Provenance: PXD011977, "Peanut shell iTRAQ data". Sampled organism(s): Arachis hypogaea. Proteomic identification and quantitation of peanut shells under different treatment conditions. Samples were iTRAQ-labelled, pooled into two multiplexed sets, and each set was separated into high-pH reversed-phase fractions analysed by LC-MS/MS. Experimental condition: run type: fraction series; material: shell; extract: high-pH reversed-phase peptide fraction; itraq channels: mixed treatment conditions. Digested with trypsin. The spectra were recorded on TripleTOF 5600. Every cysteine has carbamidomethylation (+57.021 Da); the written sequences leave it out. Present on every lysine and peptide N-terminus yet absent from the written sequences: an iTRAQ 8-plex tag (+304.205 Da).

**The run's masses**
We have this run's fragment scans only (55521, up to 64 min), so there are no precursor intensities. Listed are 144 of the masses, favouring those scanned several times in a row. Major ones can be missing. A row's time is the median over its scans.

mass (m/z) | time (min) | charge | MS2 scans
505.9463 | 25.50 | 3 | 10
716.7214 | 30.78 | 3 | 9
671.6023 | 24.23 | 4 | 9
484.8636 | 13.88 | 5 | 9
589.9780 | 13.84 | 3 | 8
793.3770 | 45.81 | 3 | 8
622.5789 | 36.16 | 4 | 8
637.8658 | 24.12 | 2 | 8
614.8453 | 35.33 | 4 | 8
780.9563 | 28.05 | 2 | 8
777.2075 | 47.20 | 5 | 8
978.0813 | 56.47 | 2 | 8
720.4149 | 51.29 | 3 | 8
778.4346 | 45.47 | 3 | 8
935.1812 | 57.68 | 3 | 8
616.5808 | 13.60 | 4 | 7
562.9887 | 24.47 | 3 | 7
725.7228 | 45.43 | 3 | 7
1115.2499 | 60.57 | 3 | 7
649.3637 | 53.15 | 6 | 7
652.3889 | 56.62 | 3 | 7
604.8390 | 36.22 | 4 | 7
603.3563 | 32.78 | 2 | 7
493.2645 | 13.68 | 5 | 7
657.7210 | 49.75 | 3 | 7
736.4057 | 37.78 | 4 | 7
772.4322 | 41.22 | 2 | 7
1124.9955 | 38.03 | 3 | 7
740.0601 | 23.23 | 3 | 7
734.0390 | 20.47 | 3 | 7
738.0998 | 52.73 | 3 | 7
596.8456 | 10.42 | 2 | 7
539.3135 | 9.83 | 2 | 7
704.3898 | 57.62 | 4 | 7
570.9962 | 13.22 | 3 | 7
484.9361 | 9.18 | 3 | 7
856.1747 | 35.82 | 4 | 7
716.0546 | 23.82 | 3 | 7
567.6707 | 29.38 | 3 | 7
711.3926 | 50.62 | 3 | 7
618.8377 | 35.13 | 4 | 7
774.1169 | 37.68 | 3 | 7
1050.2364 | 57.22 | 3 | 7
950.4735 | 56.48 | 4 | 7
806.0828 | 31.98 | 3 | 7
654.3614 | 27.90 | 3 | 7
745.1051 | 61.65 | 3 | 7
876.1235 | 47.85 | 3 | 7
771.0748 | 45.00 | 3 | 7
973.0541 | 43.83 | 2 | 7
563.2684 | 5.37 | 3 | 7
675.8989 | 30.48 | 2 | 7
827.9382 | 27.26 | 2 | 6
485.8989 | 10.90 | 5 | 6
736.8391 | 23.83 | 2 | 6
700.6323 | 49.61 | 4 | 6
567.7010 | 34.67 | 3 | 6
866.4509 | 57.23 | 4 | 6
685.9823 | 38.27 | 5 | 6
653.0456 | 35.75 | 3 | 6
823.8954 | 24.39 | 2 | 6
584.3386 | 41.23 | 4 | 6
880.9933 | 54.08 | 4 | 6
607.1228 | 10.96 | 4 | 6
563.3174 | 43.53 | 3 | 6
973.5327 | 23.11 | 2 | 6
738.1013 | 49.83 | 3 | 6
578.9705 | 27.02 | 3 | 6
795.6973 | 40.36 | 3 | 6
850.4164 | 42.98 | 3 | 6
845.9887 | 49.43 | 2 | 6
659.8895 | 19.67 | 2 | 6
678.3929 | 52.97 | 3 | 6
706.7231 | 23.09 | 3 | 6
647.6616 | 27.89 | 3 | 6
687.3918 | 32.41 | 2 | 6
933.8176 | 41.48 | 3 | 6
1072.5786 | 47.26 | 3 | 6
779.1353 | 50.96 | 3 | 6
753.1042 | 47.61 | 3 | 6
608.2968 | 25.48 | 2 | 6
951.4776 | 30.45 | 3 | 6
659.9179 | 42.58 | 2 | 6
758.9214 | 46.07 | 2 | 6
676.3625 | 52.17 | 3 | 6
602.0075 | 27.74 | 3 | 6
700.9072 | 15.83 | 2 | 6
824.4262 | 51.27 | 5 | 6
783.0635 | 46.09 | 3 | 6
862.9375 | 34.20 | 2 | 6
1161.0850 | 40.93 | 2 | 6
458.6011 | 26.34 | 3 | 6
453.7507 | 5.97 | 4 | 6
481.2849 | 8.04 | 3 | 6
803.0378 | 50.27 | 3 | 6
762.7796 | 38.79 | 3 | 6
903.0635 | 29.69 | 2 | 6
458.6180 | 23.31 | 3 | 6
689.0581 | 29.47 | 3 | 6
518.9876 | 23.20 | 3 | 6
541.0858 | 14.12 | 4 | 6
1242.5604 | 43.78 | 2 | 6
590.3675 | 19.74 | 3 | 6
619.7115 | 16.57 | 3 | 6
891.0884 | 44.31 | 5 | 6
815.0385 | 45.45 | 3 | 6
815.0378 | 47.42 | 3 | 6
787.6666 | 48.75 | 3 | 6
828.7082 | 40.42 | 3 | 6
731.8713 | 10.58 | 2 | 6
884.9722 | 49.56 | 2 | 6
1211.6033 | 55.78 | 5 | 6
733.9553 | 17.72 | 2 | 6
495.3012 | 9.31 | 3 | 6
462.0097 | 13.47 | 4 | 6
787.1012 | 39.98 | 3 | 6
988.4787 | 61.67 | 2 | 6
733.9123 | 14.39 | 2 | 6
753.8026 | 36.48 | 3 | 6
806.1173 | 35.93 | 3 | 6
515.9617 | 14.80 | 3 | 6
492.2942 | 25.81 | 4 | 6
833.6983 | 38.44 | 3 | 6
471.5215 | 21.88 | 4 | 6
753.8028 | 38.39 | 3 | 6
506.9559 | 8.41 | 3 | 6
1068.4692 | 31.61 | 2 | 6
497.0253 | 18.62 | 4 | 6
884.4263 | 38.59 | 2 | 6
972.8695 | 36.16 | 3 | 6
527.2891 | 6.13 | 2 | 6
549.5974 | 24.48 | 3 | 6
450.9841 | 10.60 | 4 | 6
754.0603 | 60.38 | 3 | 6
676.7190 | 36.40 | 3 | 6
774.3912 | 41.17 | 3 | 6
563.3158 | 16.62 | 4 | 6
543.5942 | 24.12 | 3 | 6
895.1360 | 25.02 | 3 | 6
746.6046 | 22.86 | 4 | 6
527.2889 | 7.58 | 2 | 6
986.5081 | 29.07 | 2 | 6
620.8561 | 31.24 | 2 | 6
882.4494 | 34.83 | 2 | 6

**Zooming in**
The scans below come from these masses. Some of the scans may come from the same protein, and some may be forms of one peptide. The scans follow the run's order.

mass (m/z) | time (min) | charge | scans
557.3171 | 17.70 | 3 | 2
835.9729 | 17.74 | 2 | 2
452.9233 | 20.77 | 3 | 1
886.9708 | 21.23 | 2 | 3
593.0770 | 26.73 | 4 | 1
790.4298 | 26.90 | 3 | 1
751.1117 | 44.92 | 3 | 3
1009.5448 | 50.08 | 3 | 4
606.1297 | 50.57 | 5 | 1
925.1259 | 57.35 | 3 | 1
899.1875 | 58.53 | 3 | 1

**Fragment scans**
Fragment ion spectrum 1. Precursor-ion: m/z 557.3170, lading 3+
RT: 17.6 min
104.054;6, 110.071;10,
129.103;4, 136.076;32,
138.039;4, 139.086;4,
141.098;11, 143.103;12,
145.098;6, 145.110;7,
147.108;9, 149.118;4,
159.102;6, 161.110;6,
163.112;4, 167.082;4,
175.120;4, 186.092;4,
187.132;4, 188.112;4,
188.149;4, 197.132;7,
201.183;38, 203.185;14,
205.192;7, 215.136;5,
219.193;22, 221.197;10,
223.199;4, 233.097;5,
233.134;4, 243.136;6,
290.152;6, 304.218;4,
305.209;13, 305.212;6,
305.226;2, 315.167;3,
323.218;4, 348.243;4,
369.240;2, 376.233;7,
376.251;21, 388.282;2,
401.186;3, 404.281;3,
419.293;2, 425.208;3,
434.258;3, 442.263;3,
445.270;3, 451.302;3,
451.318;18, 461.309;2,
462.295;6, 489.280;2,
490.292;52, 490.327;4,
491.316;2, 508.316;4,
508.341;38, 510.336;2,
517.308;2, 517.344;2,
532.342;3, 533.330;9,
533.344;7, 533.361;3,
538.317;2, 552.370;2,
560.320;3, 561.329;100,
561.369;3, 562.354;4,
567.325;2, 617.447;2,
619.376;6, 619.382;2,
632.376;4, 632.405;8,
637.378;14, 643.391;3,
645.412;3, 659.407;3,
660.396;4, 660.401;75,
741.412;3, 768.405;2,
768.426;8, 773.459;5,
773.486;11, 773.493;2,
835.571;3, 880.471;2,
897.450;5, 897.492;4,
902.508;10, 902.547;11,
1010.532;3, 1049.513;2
Ions assigned:
104.05: imm. M
305.21: tag ion
376.25: b1+
451.32: y1+
462.30: a2+
490.29: b2+
490.33: y2-H2O+
491.32: y2-NH3+
508.34: y2+
533.33: a3+
561.33: b3+
619.38: y3-H2O+
632.41: a4+
637.38: y3+
660.40: b4+
768.43: y4+
773.49: b5+
897.45: y5+
902.51: b6+
1010.53: y6+
What it could be:
#1 ANAVIEMEGK, probability 99%

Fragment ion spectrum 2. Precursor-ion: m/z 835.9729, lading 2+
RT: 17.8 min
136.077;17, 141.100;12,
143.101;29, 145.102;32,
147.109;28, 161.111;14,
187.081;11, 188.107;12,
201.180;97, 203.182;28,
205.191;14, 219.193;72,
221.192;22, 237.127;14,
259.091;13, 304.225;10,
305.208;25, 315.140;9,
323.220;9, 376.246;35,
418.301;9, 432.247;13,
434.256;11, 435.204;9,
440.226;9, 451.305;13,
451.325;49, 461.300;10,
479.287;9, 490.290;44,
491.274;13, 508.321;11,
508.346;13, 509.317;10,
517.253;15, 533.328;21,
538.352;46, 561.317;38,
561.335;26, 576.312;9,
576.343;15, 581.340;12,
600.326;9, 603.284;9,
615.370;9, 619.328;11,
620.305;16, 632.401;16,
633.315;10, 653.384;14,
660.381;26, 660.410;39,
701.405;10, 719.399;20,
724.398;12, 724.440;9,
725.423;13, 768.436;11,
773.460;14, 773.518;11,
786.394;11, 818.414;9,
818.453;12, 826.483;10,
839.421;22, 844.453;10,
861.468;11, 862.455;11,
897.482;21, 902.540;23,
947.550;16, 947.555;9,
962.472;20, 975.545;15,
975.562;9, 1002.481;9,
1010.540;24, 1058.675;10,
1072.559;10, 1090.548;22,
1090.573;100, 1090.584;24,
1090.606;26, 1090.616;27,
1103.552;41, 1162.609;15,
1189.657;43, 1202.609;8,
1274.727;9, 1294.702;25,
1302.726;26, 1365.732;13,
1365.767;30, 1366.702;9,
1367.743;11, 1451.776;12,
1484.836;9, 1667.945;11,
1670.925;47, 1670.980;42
Ions assigned:
376.25: b1+
440.23: y5-H2O++
451.33: y1+
490.29: b2+
508.35: y2+
533.33: a3+
561.34: b3+
660.41: b4+
768.44: y4+
826.48: precursor-H2O++
897.48: y5+
902.54: b6+
1010.54: y6+
1162.61: b8+
1202.61: b9-NH3+
1294.70: y9+
What it could be:
#1 ANAVIEMEGK picked at isotope +1, probability 99%

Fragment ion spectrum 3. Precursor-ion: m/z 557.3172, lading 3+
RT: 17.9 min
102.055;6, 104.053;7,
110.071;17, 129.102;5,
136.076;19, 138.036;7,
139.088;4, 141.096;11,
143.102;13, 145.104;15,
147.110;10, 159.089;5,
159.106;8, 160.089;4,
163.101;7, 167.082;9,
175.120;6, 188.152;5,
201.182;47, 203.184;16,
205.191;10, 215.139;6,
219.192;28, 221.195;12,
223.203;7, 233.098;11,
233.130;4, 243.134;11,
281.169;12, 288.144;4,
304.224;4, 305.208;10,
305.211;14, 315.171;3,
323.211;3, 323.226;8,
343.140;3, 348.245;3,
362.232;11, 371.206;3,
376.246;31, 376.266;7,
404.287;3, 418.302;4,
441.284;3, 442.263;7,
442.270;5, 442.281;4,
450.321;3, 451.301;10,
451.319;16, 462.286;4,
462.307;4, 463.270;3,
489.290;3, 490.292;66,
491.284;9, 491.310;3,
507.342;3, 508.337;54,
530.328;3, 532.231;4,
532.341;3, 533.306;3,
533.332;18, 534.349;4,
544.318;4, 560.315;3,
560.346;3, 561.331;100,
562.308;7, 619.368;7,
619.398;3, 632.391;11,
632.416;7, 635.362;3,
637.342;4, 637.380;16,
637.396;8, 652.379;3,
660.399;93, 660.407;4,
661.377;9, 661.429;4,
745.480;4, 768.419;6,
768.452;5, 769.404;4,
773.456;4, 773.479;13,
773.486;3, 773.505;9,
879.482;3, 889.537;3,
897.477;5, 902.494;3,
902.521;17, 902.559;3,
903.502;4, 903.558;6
The same precursor as scan 1 and at about the same time. Recurring here: that scan's b3+, b4+, b5+, b6+, y1+, y2+, y3+ and y4+.
Ions assigned:
102.06: imm. E
104.05: imm. M
215.14: internal-IE-CO
243.13: internal-IE
305.21: tag ion
376.25: b1+
451.32: y1+
490.29: b2+
491.31: y2-NH3+
508.34: y2+
533.33: a3+
561.33: b3+
619.37: y3-H2O+
637.38: y3+
660.40: b4+
745.48: a5+
768.42: y4+
773.48: b5+
902.52: b6+
What it could be:
#1 ANAVIEMEGK, probability 99%

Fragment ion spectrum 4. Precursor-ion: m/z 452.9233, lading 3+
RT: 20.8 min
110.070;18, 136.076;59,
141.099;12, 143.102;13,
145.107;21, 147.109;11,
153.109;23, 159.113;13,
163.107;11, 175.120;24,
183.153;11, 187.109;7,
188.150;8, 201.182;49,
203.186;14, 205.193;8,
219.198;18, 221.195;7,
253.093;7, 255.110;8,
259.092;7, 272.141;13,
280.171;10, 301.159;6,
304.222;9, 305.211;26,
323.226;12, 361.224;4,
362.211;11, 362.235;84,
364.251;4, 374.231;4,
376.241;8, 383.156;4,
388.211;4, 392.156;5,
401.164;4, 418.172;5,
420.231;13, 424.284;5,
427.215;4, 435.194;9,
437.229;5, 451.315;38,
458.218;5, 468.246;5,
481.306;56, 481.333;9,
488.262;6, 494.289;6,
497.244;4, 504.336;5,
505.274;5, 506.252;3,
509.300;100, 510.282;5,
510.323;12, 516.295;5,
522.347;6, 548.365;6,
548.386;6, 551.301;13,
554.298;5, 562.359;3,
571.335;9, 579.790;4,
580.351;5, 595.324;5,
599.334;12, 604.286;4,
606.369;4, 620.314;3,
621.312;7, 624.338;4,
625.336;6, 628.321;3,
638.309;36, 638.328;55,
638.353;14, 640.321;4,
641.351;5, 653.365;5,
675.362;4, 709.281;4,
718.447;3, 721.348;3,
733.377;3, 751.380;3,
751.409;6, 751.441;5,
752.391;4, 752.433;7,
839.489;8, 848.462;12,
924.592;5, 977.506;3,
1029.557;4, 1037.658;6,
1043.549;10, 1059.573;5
Ions assigned:
136.08: imm. Y
175.12: y1+
305.21: tag ion
362.24: b1+
435.19: y3-NH3+
481.31: a2+
509.30: b2+
551.30: y4+
620.31: y5-H2O+
638.33: y5+
751.41: y6+
848.46: y7+
977.51: y8-H2O+
What it could be:
#1 GFPISVYNR, probability 98%

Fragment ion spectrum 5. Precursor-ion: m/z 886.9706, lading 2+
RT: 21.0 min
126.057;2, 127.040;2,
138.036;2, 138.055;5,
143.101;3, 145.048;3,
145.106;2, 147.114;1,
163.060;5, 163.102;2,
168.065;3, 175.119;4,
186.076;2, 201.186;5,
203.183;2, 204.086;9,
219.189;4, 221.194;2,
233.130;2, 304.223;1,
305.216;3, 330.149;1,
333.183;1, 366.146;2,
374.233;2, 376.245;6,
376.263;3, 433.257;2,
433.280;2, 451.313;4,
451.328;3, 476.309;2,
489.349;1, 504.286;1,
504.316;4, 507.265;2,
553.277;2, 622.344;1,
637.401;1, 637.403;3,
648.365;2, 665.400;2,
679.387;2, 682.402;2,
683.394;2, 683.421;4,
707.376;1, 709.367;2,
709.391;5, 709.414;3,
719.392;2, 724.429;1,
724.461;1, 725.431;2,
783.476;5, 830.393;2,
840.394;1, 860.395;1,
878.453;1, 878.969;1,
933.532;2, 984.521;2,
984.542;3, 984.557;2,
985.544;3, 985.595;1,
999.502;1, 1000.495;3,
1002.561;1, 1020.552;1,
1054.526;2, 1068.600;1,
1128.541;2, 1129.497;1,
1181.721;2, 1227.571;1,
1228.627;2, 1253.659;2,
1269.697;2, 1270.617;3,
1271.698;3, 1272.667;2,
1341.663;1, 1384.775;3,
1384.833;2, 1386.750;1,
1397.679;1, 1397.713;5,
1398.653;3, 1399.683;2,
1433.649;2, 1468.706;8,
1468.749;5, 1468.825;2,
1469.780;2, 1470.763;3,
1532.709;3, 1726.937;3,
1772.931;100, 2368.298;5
Ions assigned:
175.12: y1+
376.25: b1+
433.28: b2+
476.31: a3+
504.32: b3+
648.37: b5+
719.39: b6+
840.39: y8+
878.45: precursor-NH3++
933.53: b8+
1002.56: b9-H2O+
1020.55: b9+
1054.53: y10+
1397.68: y15+
1772.93: precursor+
What it could be:
#1 AGAGSATLSMAYAAAR, probability 90%

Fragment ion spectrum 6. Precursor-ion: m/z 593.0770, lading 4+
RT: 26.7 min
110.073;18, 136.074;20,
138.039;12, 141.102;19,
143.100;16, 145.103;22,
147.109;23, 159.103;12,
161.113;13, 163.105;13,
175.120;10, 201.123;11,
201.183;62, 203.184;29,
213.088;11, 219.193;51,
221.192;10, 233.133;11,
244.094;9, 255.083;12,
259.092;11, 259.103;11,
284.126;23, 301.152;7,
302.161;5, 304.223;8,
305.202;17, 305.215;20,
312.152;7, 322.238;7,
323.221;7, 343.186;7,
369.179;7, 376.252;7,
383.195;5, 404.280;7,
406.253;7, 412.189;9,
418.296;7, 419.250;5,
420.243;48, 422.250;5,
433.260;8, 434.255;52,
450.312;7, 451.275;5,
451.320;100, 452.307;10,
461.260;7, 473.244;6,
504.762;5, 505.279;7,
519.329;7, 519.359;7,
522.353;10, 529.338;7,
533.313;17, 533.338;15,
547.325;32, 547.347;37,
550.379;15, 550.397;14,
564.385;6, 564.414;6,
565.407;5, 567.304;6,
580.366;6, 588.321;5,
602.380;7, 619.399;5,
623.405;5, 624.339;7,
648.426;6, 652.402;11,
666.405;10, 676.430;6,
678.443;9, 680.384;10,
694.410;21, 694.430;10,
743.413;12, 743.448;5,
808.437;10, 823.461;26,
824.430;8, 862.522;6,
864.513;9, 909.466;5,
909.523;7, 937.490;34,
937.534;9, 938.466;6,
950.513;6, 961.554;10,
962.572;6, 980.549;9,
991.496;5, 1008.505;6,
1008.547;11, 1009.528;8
Ions assigned:
284.13: internal-PAD
305.22: tag ion
406.25: a1+
434.26: b1+
451.32: y1+
529.34: b2-H2O+
547.35: b2+
550.38: y2+
666.41: a3+
678.44: y3+
694.41: b3+
823.46: b4+
864.51: y5+
937.49: b5+
961.55: y6+
991.50: b6-NH3+
1008.55: b6+
What it could be:
#1 ELFENAVETAPADQVK, probability 99%

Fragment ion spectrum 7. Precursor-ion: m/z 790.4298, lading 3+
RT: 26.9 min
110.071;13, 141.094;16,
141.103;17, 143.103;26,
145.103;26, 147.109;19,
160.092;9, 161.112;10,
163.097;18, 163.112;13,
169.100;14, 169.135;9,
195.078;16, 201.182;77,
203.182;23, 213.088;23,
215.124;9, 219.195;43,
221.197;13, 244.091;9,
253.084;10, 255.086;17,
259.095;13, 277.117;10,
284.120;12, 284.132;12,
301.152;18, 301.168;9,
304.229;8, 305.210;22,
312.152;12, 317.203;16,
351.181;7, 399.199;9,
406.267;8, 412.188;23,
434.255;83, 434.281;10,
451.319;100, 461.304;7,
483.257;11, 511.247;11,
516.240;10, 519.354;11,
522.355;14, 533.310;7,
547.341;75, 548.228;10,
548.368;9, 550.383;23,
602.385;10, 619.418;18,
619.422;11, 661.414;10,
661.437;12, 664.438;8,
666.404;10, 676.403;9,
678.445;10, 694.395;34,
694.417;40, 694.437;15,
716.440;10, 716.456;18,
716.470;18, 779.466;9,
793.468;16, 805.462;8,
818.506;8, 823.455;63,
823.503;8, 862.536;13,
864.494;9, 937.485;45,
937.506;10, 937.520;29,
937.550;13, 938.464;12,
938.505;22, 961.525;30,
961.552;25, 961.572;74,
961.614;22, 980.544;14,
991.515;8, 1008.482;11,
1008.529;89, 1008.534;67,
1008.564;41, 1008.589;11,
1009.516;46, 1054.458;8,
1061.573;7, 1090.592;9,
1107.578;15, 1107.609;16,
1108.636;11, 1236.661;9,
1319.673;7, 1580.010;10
The same neutral mass as scan 6, at another charge and at about the same time. Recurring here: that scan's b4+, b5+, b6+, y1+, y2+, y3+, y5+ and y6+.
Ions assigned:
305.21: tag ion
406.27: a1+
434.26: b1+
451.32: y1+
511.25: internal-PADQV
519.35: a2+
547.34: b2+
550.38: y2+
661.41: y3-NH3+
666.40: a3+
676.40: b3-H2O+
678.45: y3+
694.42: b3+
793.47: y4+
823.46: b4+
864.49: y5+
937.49: b5+
961.55: y6+
991.52: b6-NH3+
1008.53: b6+
1090.59: b7-NH3+
1107.61: b7+
1236.66: b8+
1319.67: b9-H2O+
What it could be:
#1 ELFENAVETAPADQVK, probability 99%

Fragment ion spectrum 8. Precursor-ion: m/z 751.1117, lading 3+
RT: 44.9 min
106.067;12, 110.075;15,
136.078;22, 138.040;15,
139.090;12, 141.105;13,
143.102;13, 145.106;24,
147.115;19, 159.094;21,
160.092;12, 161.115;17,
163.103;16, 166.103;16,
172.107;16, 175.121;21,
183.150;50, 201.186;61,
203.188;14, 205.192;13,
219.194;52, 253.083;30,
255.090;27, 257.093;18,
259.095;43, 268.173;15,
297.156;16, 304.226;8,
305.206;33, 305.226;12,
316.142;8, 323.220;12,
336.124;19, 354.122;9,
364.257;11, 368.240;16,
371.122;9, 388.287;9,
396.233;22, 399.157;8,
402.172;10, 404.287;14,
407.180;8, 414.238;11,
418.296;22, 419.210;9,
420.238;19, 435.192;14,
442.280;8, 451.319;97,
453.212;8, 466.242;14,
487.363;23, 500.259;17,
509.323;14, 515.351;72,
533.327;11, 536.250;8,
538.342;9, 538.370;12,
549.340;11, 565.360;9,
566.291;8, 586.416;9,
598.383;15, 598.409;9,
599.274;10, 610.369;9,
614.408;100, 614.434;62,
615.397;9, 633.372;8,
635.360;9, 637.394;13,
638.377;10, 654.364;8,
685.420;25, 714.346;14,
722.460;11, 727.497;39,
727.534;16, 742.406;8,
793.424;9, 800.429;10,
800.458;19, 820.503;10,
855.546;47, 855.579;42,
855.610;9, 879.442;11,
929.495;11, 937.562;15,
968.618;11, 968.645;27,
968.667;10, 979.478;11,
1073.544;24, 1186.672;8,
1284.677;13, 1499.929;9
Ions assigned:
451.32: y1+
487.36: a2+
500.26: y6-NH3++
515.35: b2+
586.42: a3+
598.38: y2+
614.41: b3+
685.42: y3+
727.50: b4+
800.46: y4+
855.55: b5+
929.50: y5+
968.65: b6+
1073.54: y7+
What it could be:
#1 PLVIQLPIGSEDSFK, probability 99%

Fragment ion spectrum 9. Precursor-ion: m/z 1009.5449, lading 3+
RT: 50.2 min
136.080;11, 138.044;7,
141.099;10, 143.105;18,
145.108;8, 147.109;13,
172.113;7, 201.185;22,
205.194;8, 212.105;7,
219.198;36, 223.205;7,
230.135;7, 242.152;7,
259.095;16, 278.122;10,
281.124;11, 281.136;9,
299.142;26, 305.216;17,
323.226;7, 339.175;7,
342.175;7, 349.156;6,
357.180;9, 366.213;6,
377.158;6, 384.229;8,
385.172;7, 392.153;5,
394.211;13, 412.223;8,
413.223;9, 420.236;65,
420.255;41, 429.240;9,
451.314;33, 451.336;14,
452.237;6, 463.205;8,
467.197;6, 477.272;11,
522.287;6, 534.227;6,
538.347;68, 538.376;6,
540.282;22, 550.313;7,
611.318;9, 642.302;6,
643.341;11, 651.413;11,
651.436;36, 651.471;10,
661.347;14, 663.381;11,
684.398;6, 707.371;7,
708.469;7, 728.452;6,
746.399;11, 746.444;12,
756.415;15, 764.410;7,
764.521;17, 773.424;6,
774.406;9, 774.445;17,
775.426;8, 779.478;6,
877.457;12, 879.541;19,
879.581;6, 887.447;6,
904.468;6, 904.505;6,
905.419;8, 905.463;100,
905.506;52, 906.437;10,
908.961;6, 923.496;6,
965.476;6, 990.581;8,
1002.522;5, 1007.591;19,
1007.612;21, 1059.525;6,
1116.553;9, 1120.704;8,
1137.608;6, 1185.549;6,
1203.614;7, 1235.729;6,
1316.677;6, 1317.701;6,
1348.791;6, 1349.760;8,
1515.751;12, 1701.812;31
Ions assigned:
342.18: internal-NNI
392.15: internal-YNN
420.24: b1+
451.31: y1+
538.35: y2+
643.34: b4-H2O+
651.44: y3+
661.35: b4+
756.42: y10++
764.52: y4+
774.45: b5+
879.54: y5+
887.45: b6-H2O+
905.46: b6+
990.58: y6-NH3+
1002.52: b7+
1007.61: y6+
1059.53: b8+
1116.55: b9+
1120.70: y7+
1203.61: b10+
1316.68: b11+
1348.79: y9+
1515.75: b13+
What it could be:
#1 N[Deamidated]GPSLMPGGSLQAYNNIQDILSK, probability 99%

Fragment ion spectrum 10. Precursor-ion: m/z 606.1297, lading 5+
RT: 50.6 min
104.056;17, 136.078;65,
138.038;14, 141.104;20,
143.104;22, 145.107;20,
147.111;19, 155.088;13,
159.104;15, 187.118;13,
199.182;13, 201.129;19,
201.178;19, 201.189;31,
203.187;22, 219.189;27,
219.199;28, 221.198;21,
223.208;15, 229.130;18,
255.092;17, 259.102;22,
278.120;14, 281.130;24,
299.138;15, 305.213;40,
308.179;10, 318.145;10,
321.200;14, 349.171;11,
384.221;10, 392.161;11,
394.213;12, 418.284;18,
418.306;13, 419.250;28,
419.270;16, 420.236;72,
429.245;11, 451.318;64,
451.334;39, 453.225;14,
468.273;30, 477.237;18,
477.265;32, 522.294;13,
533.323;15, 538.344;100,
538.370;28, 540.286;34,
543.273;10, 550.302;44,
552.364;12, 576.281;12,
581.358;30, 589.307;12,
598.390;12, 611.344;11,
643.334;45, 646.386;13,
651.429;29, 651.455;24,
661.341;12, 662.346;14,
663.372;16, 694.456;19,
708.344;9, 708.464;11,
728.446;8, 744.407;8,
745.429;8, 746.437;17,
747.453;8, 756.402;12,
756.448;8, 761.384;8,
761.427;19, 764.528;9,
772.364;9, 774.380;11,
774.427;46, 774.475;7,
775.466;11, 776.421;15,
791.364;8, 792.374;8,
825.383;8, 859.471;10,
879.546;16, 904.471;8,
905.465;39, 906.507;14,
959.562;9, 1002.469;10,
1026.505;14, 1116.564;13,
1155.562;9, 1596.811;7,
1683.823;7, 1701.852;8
Same neutral mass as scan 9, at another charge and at about the same time. Shared peaks include scan 9's b5+, b6+, b9+, y1+, y2+, y3+, y4+ and y5+.
Ions assigned:
104.06: imm. M
136.08: imm. Y
305.21: tag ion
420.24: b1+
451.32: y1+
477.27: b2+
538.34: y2+
643.33: b4-H2O+
651.43: y3+
661.34: b4+
746.44: a5+
764.53: y4+
774.43: b5+
879.55: y5+
905.47: b6+
1116.56: b9+
What it could be:
#1 N[Deamidated]GPSLMPGGSLQAYNNIQDILSK, probability 98%

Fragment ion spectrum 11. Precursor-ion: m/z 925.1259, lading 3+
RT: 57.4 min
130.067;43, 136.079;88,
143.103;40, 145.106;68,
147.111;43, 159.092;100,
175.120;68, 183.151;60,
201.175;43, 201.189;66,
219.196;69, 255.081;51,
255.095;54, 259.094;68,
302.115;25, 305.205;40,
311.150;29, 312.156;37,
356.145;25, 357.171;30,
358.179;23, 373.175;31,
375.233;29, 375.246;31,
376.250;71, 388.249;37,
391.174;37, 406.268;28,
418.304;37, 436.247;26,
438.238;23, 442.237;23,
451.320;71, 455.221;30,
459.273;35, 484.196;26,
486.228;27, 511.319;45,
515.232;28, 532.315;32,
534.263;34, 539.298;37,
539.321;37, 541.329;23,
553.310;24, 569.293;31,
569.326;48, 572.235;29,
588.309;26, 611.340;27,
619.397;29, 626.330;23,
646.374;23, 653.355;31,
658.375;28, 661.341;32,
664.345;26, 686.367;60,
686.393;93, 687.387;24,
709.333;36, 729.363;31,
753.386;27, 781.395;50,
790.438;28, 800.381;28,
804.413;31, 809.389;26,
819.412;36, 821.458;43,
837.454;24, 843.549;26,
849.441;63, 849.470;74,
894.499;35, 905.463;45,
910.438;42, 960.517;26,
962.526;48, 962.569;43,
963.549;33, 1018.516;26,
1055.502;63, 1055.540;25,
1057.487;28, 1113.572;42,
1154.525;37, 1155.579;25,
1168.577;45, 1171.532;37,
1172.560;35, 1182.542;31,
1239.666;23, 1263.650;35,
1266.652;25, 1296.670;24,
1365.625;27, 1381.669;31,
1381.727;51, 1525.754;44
Ions assigned:
159.09: imm. W
175.12: y1+
375.23: y3+
376.25: b1+
511.32: a2+
539.32: b2+
658.38: a3+
686.39: b3+
781.40: y6+
849.44: b4+
910.44: y7+
962.53: b5+
1057.49: y8+
1154.53: y9-NH3+
1171.53: y9+
1263.65: b7+
1381.67: y11+
What it could be:
#1 AYFYLWDEPLNFEQYDSLR, probability 99%

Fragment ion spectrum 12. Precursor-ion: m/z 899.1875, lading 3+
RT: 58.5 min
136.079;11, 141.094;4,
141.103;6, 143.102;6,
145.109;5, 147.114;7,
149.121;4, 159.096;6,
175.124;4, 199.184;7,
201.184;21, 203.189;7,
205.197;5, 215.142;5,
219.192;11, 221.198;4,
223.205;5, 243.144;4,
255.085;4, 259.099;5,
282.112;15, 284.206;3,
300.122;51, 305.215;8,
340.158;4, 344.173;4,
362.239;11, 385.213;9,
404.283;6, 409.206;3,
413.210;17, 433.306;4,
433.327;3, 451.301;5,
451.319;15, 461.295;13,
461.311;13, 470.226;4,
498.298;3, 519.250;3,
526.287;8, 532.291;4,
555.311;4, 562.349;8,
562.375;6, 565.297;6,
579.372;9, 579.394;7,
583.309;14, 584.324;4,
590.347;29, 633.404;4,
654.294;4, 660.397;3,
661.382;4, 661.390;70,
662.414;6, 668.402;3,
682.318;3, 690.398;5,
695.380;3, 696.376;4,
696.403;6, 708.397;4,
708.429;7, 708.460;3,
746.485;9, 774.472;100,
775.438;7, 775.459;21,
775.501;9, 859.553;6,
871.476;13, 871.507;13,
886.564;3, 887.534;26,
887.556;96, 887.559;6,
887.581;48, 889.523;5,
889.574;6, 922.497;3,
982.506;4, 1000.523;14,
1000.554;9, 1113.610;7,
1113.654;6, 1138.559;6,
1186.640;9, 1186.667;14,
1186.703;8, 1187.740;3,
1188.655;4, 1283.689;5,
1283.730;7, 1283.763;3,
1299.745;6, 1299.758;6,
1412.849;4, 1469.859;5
Ions assigned:
282.11: internal-PSD-H2O
300.12: internal-PSD
305.22: tag ion
362.24: b1+
433.31: a2+
451.32: y1+
461.30: b2+
526.29: internal-PSDLL
562.35: a3+
579.37: y2+
583.31: internal-PSDLLG
590.35: b3+
661.38: b4+
690.40: y3-H2O+
708.43: y3+
774.47: b5+
859.55: a6+
871.48: y4+
887.56: b6+
982.51: y5-H2O+
1000.52: y5+
1113.61: y6+
1186.67: b9+
1283.73: y8+
1299.75: b10+
1412.85: b11+
1469.86: b12+
What it could be:
#1 GVEALIPSDLLGLIEYEQK, probability 99%

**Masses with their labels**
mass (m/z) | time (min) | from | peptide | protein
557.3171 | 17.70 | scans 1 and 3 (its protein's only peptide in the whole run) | ANAVIEMEGK | acetylornithine transaminase (A0A444XDG6) (rests on one peptide)
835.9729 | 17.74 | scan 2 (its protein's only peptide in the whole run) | ANAVIEMEGK picked at isotope +1 | acetylornithine transaminase (A0A444XDG6) (rests on one peptide)
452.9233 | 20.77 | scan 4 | GFPISVYNR | 6-phosphogluconate dehydrogenase, decarboxylating (A0A445DIG0)
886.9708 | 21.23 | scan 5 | AGAGSATLSMAYAAAR | malate dehydrogenase (A0A445BC02)
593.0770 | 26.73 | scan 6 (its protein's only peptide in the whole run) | ELFENAVETAPADQVK | Pre-mRNA-splicing factor SYF1 (A0A445BPQ0) (rests on one peptide)
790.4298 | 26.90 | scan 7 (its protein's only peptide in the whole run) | ELFENAVETAPADQVK | Pre-mRNA-splicing factor SYF1 (A0A445BPQ0) (rests on one peptide)
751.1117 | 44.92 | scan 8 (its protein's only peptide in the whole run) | PLVIQLPIGSEDSFK | Elongation factor G, chloroplastic (A0A445ASQ8) (rests on one peptide)
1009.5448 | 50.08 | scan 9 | N[Deamidated]GPSLMPGGSLQAYNNIQDILSK | 6-phosphogluconate dehydrogenase, decarboxylating (A0A445DIG0)
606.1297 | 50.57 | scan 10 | N[Deamidated]GPSLMPGGSLQAYNNIQDILSK | 6-phosphogluconate dehydrogenase, decarboxylating (A0A445DIG0)
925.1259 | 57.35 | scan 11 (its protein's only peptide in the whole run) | AYFYLWDEPLNFEQYDSLR | Uncharacterized protein (A0A445CBU8) (rests on one peptide)
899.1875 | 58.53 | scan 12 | GVEALIPSDLLGLIEYEQK | malate dehydrogenase (A0A445BC02)

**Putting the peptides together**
- Scans 4, 9 and 10: 2 peptides of 6-phosphogluconate dehydrogenase, decarboxylating (Ahy_A04g020728, A0A445DIG0). These scans cover residues 30-38 and 143-165 of its 497 residues.
- Scans 5 and 12: 2 peptides of malate dehydrogenase (Ahy_A10g051204, A0A445BC02). These scans cover residues 312-327 and 368-386 of its 413 residues.